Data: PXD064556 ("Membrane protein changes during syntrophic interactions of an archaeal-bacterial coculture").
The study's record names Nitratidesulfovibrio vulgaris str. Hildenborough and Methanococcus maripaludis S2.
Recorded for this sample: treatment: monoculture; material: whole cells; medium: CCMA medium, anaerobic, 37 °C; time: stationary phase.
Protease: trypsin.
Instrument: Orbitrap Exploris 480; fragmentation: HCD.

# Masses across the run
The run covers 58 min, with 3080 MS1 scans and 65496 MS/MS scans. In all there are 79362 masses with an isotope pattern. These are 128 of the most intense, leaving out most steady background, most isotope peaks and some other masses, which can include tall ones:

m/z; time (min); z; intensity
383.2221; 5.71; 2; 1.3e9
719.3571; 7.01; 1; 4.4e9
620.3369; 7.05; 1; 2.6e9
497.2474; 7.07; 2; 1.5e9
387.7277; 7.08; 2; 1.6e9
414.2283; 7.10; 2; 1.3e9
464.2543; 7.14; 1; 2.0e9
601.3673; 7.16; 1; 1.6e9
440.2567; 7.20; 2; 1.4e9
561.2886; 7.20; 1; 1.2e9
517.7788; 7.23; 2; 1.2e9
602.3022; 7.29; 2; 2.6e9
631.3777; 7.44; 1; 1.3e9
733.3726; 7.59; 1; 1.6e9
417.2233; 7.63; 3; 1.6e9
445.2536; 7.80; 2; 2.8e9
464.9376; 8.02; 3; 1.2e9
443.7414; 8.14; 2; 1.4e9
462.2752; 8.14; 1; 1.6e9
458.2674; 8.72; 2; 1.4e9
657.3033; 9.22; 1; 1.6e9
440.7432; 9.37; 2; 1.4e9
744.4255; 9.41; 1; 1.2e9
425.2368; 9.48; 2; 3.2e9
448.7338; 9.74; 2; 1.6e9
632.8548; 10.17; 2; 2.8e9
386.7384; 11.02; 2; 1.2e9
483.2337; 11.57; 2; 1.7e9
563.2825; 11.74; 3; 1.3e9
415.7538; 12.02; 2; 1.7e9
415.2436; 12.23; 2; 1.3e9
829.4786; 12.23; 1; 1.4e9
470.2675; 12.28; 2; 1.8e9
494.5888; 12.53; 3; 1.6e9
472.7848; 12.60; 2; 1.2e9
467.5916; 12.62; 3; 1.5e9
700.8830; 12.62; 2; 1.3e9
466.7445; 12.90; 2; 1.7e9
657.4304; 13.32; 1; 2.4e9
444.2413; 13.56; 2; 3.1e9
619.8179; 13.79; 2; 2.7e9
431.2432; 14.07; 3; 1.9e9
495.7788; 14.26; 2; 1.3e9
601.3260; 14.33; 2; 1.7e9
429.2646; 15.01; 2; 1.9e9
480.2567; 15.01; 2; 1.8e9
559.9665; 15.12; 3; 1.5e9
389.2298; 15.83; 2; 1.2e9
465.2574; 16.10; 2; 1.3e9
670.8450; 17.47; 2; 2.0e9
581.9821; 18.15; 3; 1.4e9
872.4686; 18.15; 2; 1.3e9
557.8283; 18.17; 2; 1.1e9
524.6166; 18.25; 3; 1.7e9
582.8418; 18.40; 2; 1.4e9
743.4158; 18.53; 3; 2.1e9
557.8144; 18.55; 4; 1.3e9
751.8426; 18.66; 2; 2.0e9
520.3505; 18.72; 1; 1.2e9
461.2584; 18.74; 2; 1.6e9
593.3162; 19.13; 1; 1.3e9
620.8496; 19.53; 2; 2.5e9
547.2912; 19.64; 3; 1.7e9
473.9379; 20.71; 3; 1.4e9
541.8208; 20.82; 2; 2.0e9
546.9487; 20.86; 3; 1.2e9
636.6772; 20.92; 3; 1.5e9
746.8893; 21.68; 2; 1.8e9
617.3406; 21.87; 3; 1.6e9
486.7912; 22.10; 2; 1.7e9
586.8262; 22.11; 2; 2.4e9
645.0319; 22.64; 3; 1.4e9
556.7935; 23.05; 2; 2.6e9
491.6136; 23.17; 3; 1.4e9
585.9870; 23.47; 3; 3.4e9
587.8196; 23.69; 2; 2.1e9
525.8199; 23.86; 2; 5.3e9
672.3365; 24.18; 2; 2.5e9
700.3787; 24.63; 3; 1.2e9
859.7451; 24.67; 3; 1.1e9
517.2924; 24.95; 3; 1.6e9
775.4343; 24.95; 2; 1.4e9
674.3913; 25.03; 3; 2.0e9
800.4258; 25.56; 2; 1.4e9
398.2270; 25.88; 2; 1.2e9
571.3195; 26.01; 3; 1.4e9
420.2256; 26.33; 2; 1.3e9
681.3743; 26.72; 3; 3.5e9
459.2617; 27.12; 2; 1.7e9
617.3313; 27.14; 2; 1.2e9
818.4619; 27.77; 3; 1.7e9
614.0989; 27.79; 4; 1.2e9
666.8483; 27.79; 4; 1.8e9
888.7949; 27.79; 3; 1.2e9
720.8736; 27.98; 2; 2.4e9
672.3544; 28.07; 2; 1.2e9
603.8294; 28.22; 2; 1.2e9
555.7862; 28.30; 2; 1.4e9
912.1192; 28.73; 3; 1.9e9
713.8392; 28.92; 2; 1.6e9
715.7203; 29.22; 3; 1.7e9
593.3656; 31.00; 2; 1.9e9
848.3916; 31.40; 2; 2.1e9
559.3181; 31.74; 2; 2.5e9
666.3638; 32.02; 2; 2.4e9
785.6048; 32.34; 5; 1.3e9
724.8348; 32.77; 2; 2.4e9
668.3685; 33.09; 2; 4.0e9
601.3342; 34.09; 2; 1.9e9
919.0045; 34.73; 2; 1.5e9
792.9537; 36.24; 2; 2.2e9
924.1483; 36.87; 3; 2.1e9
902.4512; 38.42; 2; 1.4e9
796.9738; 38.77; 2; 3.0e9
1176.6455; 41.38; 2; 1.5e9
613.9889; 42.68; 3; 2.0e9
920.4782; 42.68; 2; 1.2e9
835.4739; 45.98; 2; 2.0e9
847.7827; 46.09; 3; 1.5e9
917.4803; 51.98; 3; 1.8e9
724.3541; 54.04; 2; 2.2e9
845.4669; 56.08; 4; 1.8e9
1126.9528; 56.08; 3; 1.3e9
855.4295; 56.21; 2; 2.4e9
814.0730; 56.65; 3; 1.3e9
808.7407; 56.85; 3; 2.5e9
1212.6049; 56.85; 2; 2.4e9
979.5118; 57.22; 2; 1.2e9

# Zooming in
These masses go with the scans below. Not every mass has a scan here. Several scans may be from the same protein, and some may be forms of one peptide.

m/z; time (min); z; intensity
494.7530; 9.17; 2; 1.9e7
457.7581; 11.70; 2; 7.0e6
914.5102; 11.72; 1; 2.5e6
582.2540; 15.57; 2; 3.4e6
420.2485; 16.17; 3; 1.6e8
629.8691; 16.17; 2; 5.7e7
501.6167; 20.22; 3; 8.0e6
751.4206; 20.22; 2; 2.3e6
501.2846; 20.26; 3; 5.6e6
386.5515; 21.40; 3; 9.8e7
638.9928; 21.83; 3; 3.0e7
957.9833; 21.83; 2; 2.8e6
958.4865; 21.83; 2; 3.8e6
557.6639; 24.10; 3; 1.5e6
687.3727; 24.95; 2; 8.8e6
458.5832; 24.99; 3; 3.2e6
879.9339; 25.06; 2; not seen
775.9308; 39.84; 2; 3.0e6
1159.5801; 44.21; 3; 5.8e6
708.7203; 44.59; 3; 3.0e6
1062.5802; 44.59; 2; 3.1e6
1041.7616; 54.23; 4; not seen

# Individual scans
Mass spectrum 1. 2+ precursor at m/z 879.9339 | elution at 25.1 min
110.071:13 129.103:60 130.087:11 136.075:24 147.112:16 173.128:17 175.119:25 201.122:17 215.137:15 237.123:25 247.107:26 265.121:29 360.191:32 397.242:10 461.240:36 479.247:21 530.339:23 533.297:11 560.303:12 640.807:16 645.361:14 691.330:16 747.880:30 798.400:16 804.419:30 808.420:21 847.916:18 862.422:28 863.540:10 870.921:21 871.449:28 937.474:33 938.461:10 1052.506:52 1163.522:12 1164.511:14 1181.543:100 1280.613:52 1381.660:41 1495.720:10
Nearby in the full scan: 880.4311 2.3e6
Sequences that fit:
- YTLTVEDEYDLNKR (confidence 99%)
Protein: Zn-finger, ZPR1 type:Zn-finger, ZPR1-related type (MMP1446, Q6LXA6)
Assignments: 136.075: imm Y | 173.128: TV-CO internal | 175.119: y1+ | 201.122: TV internal | 215.137: TL internal | 237.123: a2+ | 247.107: b2-H2O+ | 265.121: b2+ | 360.191: b3-H2O+ | 461.240: b4-H2O+ | 479.247: b4+ | 530.339: y4+ | 560.303: b5-H2O+ | 640.807: y10++ | 645.361: y5+ | 691.330: y11++ | 747.880: y12++ | 798.400: y13++ | 808.420: y6+ | 870.921: p-H2O++ | 937.474: y7+ | 1052.506: y8+ | 1163.522: y9-H2O+ | 1164.511: y9-NH3+ | 1181.543: y9+ | 1280.613: y10+ | 1381.660: y11+

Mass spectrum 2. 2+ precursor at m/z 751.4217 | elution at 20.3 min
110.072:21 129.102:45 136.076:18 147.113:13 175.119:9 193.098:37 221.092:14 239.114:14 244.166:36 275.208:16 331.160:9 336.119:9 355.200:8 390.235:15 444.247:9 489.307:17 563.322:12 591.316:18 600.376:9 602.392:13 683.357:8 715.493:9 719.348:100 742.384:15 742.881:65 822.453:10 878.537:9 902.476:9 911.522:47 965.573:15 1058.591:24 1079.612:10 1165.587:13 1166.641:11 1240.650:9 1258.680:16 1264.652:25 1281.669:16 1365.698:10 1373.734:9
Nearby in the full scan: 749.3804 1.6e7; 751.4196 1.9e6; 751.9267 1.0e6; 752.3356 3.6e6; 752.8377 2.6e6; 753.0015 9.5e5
Sequences that fit:
- KSDIFPVDVKEPK (confidence 99%)
Protein: Zn-finger, ZPR1 type:Zn-finger, ZPR1-related type (MMP1446, Q6LXA6)
Assignments: 129.102: y1-H2O+ | 147.113: y1+ | 244.166: y2+ | 331.160: b3+ | 355.200: y3-H2O+ | 444.247: b4+ | 563.322: a5+ | 591.316: b5+ | 600.376: y5+ | 911.522: y8+ | 1058.591: y9+ | 1240.650: b11-H2O+ | 1258.680: b11+ | 1373.734: y12+
Likely also present: GYDSNSYLIVDKK [z=2] - 221.092: b2+ | 275.208: y2+ | 336.119: b3+ | 390.235: y3+ | 489.307: y4+ | 602.392: y5+ | 878.537: y7+ | 965.573: y8+ | 1079.612: y9+ | 1166.641: y10+ | 1281.669: y11+

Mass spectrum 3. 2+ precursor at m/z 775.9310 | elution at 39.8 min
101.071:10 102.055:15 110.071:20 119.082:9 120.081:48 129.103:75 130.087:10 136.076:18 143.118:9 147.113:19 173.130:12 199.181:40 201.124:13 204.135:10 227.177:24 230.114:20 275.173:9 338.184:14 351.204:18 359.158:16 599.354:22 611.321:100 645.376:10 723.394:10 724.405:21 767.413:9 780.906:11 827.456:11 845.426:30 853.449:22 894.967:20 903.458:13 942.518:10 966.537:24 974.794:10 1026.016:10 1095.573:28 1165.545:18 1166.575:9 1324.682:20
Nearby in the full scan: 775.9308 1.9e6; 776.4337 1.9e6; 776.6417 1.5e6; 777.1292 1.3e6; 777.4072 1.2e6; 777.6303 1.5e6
Sequences that fit:
- LITQELEIPYFGK (confidence 98%)
Protein: Zn-finger, ZPR1 type:Zn-finger, ZPR1-related type (MMP1446, Q6LXA6)
Assignments: 101.071: imm Q | 102.055: imm E | 120.081: imm F | 129.103: y1-H2O+ | 130.087: y1-NH3+ | 136.076: imm Y | 147.113: y1+ | 199.181: a2+ | 204.135: y2+ | 227.177: b2+ | 230.114: TQ internal | 351.204: y3+ | 359.158: TQE internal | 611.321: y5+ | 724.405: y6+ | 767.413: p-NH3++ | 827.456: b7+ | 853.449: y7+ | 966.537: y8+ | 1095.573: y9+ | 1324.682: y11+
Likely also present: TVHPPLEEM(+15.99)DFVEDYARDLVEPLNGAK [z=4] - 201.124: b2+ | 275.173: y3+ | 338.184: b3+ | 599.354: y6+ | 645.376: b6+ | 903.458: b8+

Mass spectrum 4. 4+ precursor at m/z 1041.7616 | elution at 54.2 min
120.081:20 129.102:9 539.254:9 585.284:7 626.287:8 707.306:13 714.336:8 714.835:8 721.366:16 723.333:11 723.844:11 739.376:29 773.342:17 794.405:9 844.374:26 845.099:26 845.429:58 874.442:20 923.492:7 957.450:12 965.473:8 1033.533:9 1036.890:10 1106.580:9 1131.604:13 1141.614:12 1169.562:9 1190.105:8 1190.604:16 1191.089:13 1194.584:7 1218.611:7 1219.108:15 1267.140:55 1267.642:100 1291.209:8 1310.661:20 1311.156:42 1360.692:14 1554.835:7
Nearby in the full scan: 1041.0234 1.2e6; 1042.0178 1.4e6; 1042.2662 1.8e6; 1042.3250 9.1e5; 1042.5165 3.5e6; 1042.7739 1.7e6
Sequences that fit:
- GSSGHISIPEFGFEVSPGPASEAYVSNVEGVLTRMEDAIK (confidence 90%)
Protein: Zn-finger, ZPR1 type:Zn-finger, ZPR1-related type (MMP1446, Q6LXA6)
Assignments: 120.081: imm F | 129.102: y1-H2O+ | 539.254: b6+ | 585.284: b12++ | 626.287: b7+ | 707.306: PEFGFE internal | 714.336: b14-H2O++ | 714.835: b14-H2O++ 13C | 721.366: b8-H2O+ | 723.333: b14++ | 739.376: b8+ | 845.099: y24+++ | 845.429: y7-NH3+ | 965.473: b10+ | 1169.562: b12+ | 1190.105: y22++ | 1190.604: y22++ 13C | 1218.611: y23++ | 1219.108: y23++ 13C | 1267.140: y24++ | 1267.642: y24++ 13C | 1310.661: y25++ | 1311.156: y25++ 13C

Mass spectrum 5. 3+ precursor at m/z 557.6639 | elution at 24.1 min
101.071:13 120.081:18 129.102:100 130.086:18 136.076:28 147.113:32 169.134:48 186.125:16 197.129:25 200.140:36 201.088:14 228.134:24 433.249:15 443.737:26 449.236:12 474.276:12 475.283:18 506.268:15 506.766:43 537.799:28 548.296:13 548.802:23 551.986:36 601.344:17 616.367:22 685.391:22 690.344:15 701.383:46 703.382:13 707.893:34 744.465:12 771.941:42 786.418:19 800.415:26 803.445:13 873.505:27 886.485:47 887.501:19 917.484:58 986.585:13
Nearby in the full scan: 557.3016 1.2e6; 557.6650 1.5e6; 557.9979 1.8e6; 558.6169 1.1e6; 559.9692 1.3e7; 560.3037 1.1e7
Sequences that fit:
- KKADELIEKLEQVK (confidence 99%)
Protein: Zn-finger, ZPR1 type:Zn-finger, ZPR1-related type (MMP1446, Q6LXA6)
Assignments: 101.071: imm Q | 129.102: b2++ | 130.086: y1-NH3+ | 147.113: y1+ | 551.986: p-NH3+++ | 616.367: y5+ | 685.391: b6+ | 707.893: y12++ | 744.465: y6+ | 771.941: y13++ | 873.505: y7+ | 986.585: y8+

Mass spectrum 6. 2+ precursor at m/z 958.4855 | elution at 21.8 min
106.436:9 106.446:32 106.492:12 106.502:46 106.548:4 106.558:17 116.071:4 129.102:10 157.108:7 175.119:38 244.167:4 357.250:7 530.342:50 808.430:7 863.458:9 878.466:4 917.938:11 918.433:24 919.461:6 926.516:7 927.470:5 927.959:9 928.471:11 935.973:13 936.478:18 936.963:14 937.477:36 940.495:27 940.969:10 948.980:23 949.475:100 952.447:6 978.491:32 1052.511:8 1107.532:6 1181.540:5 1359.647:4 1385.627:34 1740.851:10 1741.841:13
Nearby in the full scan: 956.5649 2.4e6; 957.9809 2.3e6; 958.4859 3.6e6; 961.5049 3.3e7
Sequences that fit:
- RYTLTVEDEYDLNKR with an M+1 precursor (confidence 90%)
Protein: Zn-finger, ZPR1 type:Zn-finger, ZPR1-related type (MMP1446, Q6LXA6)
Assignments: 157.108: y1-H2O+ | 175.119: y1+ | 530.342: y4+ | 808.430: y6+ | 863.458: b7+ | 919.461: y7-H2O+ | 937.477: y7+ | 948.980: p-H2O++ | 949.475: p-NH3++ | 978.491: b8+ | 1052.511: y8+ | 1107.532: b9+ | 1181.540: y9+ | 1385.627: b11+ | 1740.851: b14+ | 1741.841: y14-NH3+

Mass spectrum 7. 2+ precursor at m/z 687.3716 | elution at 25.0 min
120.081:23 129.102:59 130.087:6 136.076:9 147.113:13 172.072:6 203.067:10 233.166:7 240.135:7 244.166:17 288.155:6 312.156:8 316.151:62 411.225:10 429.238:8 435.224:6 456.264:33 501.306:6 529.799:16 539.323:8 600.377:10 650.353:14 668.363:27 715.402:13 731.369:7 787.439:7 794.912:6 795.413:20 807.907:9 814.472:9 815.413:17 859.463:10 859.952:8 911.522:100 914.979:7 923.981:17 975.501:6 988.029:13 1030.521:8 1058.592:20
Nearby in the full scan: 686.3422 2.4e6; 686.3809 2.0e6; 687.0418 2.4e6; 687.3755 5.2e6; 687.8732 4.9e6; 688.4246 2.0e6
Against scan 2, this peptide measures about 128.10 Da lighter. Recurring here: that scan's y1+, y2+, y5+, y8+ and y9+. Shifted by that mass: scan 2's b3+ to 203.067 (b2+ here), b4+ to 316.151 (b3+ here).
Sequences that fit:
- SDIFPVDVKEPK (confidence 99%)
Protein: Zn-finger, ZPR1 type:Zn-finger, ZPR1-related type (MMP1446, Q6LXA6)
Assignments: 120.081: imm F | 129.102: y1-H2O+ | 130.087: y1-NH3+ | 147.113: y1+ | 203.067: b2+ | 244.166: y2+ | 288.155: a3+ | 312.156: PVD internal | 316.151: b3+ | 411.225: PVDV internal | 456.264: y8++ | 501.306: y4+ | 529.799: y9++ | 539.323: PVDVK internal | 600.377: y5+ | 668.363: PVDVKE internal | 715.402: y6+ | 814.472: y7+ | 911.522: y8+ | 1058.592: y9+

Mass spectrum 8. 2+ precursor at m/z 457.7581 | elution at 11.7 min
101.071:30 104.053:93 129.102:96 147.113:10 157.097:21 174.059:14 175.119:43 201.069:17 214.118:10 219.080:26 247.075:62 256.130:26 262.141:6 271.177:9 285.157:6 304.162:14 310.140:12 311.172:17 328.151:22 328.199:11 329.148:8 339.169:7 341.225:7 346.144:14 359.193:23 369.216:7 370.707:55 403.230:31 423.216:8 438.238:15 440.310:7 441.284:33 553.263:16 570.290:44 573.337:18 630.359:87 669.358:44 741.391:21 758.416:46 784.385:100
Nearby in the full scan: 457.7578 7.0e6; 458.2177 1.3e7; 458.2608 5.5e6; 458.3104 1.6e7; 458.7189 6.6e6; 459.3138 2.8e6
Sequences that fit:
- GVQGGIVER (confidence 99%)
Protein: a variant or close relative of Nitrogen regulatory protein P-II (glnB, Q6M151)
Assignments: 101.071: imm Q | 129.102: a2+ | 157.097: b2+ | 175.119: y1+ | 285.157: b3+ | 304.162: y2+ | 370.707: y7-H2O++ | 403.230: y3+ | 573.337: y5+ | 630.359: y6+ | 741.391: y7-NH3+ | 758.416: y7+
Likely also present: MDVNPPDK [z=2] - 147.113: y1+ | 247.075: b2+ | 262.141: y2+ | 346.144: b3+ | 359.193: y3+ | 570.290: y5+ | 669.358: y6+ | 784.385: y7+

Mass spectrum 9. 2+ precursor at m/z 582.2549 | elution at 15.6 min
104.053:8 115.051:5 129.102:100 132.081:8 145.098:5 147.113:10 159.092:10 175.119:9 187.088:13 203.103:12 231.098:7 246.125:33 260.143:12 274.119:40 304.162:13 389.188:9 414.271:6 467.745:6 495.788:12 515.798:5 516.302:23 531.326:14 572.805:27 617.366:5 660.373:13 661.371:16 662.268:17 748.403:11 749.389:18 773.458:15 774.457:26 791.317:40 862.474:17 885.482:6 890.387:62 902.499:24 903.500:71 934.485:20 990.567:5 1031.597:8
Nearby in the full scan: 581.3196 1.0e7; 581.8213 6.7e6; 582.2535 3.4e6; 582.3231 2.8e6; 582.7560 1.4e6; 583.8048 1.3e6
Sequences that fit:
- SWVENEDER (confidence 99%)
Protein: Zn-finger, ZPR1 type:Zn-finger, ZPR1-related type (MMP1446, Q6LXA6)
Assignments: 159.092: imm W | 175.119: y1+ | 246.125: a2+ | 274.119: b2+ | 304.162: y2+ | 791.317: y6+ | 890.387: y7+
Likely also present: MKELETAIAR [z=2] - 260.143: b2+ | 389.188: b3+ | 531.326: y5+ | 660.373: y6+ | 773.458: y7+ | 902.499: y8+

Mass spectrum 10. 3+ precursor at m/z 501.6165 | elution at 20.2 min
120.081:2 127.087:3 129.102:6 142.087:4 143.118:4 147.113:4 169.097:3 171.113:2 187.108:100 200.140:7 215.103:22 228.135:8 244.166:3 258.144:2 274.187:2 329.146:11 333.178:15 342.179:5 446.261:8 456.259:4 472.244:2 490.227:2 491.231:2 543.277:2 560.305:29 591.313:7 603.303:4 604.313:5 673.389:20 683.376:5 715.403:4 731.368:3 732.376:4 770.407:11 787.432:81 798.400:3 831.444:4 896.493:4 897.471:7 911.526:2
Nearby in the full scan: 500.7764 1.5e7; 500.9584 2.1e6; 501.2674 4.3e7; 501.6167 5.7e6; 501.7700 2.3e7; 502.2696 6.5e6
Sequences that fit: unassigned

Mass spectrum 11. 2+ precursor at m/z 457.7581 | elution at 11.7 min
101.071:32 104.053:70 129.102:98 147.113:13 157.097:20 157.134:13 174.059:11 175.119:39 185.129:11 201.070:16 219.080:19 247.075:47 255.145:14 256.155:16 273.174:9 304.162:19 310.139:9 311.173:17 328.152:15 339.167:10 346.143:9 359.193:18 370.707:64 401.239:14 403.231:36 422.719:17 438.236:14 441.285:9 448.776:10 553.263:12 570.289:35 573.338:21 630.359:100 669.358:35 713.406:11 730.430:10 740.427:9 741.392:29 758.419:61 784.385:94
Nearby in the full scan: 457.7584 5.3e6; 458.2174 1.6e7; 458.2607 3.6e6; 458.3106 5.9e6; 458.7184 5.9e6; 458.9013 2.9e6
The same precursor as scan 8 and at about the same time. The peaks in common include scan 8's b2+, y1+, y2+, y3+, y5+, y6+ and y7+.
Sequences that fit:
- GVQGGIVER (confidence 99%)
Protein: a variant or close relative of Nitrogen regulatory protein P-II (glnB, Q6M151)
Assignments: 101.071: imm Q | 129.102: a2+ | 157.097: b2+ | 175.119: y1+ | 304.162: y2+ | 370.707: y7-H2O++ | 403.231: y3+ | 573.338: y5+ | 630.359: y6+ | 741.392: y7-NH3+ | 758.419: y7+
Likely also present: MDVNPPDK [z=2] - 147.113: y1+ | 247.075: b2+ | 346.143: b3+ | 359.193: y3+ | 570.289: y5+ | 669.358: y6+ | 784.385: y7+

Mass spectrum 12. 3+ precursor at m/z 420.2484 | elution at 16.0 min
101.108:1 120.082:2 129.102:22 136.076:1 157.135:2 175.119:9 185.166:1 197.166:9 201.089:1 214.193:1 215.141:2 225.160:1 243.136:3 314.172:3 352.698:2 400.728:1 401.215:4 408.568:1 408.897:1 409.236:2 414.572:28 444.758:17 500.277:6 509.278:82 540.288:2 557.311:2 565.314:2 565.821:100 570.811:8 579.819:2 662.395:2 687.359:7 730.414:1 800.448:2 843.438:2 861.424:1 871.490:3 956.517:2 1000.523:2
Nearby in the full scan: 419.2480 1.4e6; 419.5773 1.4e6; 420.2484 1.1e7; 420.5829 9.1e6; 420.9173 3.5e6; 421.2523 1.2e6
Sequences that fit:
- KIEAIFRPER (confidence 99%)
Protein: Nitrogen regulatory protein P-II (glnB, Q6M151)
Assignments: 101.108: a1+ | 120.082: imm F | 175.119: y1+ | 201.089: EA internal | 214.193: a2+ | 215.141: IE-CO internal | 225.160: b2-NH3+ | 243.136: IE internal | 314.172: IEA internal | 352.698: y5++ | 400.728: y6-NH3++ | 401.215: y3+ | 409.236: y6++ | 414.572: p-NH3+++ | 444.758: y7++ | 500.277: y8-H2O++ | 509.278: y8++ | 540.288: y4-NH3+ | 557.311: y4+ | 565.821: y9++ | 687.359: y5-NH3+ | 800.448: y6-NH3+ | 1000.523: y8-NH3+

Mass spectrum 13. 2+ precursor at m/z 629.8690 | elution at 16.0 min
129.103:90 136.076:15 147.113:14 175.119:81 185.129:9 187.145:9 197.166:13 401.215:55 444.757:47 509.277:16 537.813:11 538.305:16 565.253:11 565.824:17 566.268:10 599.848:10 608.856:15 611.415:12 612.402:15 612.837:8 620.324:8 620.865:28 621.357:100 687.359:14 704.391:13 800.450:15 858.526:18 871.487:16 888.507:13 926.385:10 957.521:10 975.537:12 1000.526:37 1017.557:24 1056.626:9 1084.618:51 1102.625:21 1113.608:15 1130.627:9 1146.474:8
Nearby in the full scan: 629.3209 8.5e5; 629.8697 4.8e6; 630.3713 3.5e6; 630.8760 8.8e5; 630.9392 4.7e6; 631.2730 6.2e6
The same neutral mass as scan 12, in a different charge state and at about the same time. Recurring here: that scan's y1+, y3+, y7++, y8++ and y9++.
Sequences that fit:
- KIEAIFRPER (confidence 99%)
Protein: Nitrogen regulatory protein P-II (glnB, Q6M151)
Assignments: 175.119: y1+ | 185.129: AI internal | 401.215: y3+ | 444.757: y7++ | 509.277: y8++ | 565.824: y9++ | 620.865: p-H2O++ | 621.357: p-NH3++ | 687.359: y5-NH3+ | 704.391: y5+ | 800.450: y6-NH3+ | 858.526: b7+ | 871.487: y7-NH3+ | 888.507: y7+ | 1000.526: y8-NH3+ | 1017.557: y8+ | 1056.626: a9+ | 1084.618: b9+ | 1113.608: y9-NH3+ | 1130.627: y9+

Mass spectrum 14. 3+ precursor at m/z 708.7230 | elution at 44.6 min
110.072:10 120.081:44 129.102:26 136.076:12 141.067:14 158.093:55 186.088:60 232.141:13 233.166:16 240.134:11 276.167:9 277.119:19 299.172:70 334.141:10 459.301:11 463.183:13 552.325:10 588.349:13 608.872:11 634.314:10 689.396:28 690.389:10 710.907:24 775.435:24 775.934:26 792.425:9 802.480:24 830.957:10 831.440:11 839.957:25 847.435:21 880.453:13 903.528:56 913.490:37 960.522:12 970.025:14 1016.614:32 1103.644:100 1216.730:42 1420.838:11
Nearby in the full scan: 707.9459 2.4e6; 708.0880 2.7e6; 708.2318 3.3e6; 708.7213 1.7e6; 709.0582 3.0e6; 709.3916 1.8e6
Sequences that fit:
- NALFEEGFISLTLTEVKGR (confidence 99%)
Protein: Nitrogen regulatory protein P-II (glnB, Q6M151)
Assignments: 120.081: imm F | 158.093: a2+ | 186.088: b2+ | 232.141: y2+ | 277.119: FE internal | 299.172: b3+ | 334.141: EGF internal | 459.301: y4+ | 463.183: FEEG internal | 552.325: y10++ | 588.349: y5+ | 608.872: y11++ | 689.396: y6+ | 710.907: y13++ | 775.435: y14++ | 775.934: y14++ 13C | 802.480: y7+ | 830.957: y15-H2O++ | 831.440: y15-NH3++ | 839.957: y15++ | 903.528: y8+ | 913.490: y16++ | 970.025: y17++ | 1016.614: y9+ | 1103.644: y10+ | 1216.730: y11+

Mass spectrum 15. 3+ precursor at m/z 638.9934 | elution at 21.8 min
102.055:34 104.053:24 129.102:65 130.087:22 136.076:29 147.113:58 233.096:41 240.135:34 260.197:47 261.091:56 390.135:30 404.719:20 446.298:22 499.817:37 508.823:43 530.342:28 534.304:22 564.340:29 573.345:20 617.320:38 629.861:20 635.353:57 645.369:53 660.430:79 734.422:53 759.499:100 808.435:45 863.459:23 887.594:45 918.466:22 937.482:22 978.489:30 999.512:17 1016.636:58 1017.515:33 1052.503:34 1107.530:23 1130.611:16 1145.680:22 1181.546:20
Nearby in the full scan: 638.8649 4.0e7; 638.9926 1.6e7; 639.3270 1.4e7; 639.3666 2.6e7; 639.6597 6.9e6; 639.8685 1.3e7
Relative to scan 1, this peptide measures about 156.11 Da heavier. Shared peaks include that scan's y4+, y5+, y6+, y7+, y8+ and y9+. Moved by the same mass: that scan's b4+ to 635.353 (b5+ here).
Sequences that fit:
- RYTLTVEDEYDLNKR (confidence 99%)
Protein: Zn-finger, ZPR1 type:Zn-finger, ZPR1-related type (MMP1446, Q6LXA6)
Assignments: 102.055: imm E | 136.076: imm Y | 404.719: y6++ | 530.342: y4+ | 534.304: b4+ | 635.353: b5+ | 645.369: y5+ | 734.422: b6+ | 808.435: y6+ | 863.459: b7+ | 937.482: y7+ | 978.489: b8+ | 1052.503: y8+ | 1107.530: b9+ | 1181.546: y9+
Likely also present: MEEKVTLSVIK [z=2] - 147.113: y1+ | 260.197: y2+ | 261.091: b2+ | 390.135: b3+ | 446.298: y4+ | 660.430: y6+ | 759.499: y7+ | 887.594: y8+ | 918.466: b8+ | 1016.636: y9+ | 1130.611: b10+ | 1145.680: y10+

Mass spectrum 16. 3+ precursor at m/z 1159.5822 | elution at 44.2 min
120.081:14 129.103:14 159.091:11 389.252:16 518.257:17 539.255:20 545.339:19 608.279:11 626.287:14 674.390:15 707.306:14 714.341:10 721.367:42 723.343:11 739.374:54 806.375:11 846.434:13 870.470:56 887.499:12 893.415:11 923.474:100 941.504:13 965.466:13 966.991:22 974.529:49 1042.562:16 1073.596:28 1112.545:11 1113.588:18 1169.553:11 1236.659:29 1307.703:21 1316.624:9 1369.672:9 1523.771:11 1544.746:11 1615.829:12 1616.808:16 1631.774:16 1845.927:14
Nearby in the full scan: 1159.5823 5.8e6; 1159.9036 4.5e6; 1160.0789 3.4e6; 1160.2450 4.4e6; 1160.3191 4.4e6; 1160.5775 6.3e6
Compared with scan 4, this peptide measures about 687.29 Da lighter. Recurring here: scan 4's b6+, b7+, b8+, b10+, b12+ and b14++. Shifted by that mass, divided by the ion's charge: scan 4's y24++ to 923.474 (y18++ here).
Sequences that fit:
- GSSGHISIPEFGFEVSPGPASEAYVSNVEGVLTR (confidence 99%)
Protein: Zn-finger, ZPR1 type:Zn-finger, ZPR1-related type (MMP1446, Q6LXA6)
Assignments: 120.081: imm F | 389.252: y3+ | 539.255: b6+ | 545.339: y5+ | 608.279: b7-H2O+ | 626.287: b7+ | 674.390: y6+ | 707.306: PEFGFE internal | 714.341: b14-H2O++ | 721.367: b8-H2O+ | 723.343: b14++ | 739.374: b8+ | 846.434: y16++ | 870.470: y8-NH3+ | 887.499: y8+ | 893.415: b18++ | 923.474: y18++ | 965.466: b10+ | 966.991: y19++ | 974.529: y9+ | 1073.596: y10+ | 1112.545: b11+ | 1169.553: b12+ | 1236.659: y11+ | 1307.703: y12+ | 1316.624: b13+ | 1369.672: y26++ | 1523.771: y14+ | 1544.746: b15+ | 1631.774: b16+ | 1845.927: y18+

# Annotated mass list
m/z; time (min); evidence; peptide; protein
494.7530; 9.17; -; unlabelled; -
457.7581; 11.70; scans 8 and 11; GVQGGIVER; a variant or close relative of glnB
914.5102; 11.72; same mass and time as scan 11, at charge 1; GVQGGIVER; a variant or close relative of glnB
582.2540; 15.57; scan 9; SWVENEDER; Zn-finger, ZPR1 type:Zn-finger, ZPR1-related type (Q6LXA6)
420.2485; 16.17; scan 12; KIEAIFRPER; glnB
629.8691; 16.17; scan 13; KIEAIFRPER; glnB
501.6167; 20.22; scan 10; unlabelled; -
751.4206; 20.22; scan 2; KSDIFPVDVKEPK; Zn-finger, ZPR1 type:Zn-finger, ZPR1-related type (Q6LXA6)
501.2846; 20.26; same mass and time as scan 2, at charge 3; KSDIFPVDVKEPK; Zn-finger, ZPR1 type:Zn-finger, ZPR1-related type (Q6LXA6)
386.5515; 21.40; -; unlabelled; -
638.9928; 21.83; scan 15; RYTLTVEDEYDLNKR; Zn-finger, ZPR1 type:Zn-finger, ZPR1-related type (Q6LXA6)
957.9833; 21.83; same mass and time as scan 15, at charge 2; RYTLTVEDEYDLNKR; Zn-finger, ZPR1 type:Zn-finger, ZPR1-related type (Q6LXA6)
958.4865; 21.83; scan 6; RYTLTVEDEYDLNKR with an M+1 precursor; Zn-finger, ZPR1 type:Zn-finger, ZPR1-related type (Q6LXA6)
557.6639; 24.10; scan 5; KKADELIEKLEQVK; Zn-finger, ZPR1 type:Zn-finger, ZPR1-related type (Q6LXA6)
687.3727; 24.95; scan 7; SDIFPVDVKEPK; Zn-finger, ZPR1 type:Zn-finger, ZPR1-related type (Q6LXA6)
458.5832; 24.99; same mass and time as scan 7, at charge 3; SDIFPVDVKEPK; Zn-finger, ZPR1 type:Zn-finger, ZPR1-related type (Q6LXA6)
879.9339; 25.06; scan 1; YTLTVEDEYDLNKR; Zn-finger, ZPR1 type:Zn-finger, ZPR1-related type (Q6LXA6)
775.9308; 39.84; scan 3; LITQELEIPYFGK; Zn-finger, ZPR1 type:Zn-finger, ZPR1-related type (Q6LXA6)
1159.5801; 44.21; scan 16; GSSGHISIPEFGFEVSPGPASEAYVSNVEGVLTR; Zn-finger, ZPR1 type:Zn-finger, ZPR1-related type (Q6LXA6)
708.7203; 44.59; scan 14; NALFEEGFISLTLTEVKGR; glnB
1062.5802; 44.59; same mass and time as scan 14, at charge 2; NALFEEGFISLTLTEVKGR; glnB
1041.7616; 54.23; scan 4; GSSGHISIPEFGFEVSPGPASEAYVSNVEGVLTRMEDAIK; Zn-finger, ZPR1 type:Zn-finger, ZPR1-related type (Q6LXA6)

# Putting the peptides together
- Scans 1, 2, 3, 4, 5, 6, 7, 9, 15 and 16: 9 peptides of Zn-finger, ZPR1 type:Zn-finger, ZPR1-related type (MMP1446, Q6LXA6). These scans cover residues 21-33, 48-75, 79-118 and 122-144 of its 190 residues.
- Scans 8, 11, 12, 13 and 14: 3 peptides of Nitrogen regulatory protein P-II (glnB, Q6M151) or of its close relatives.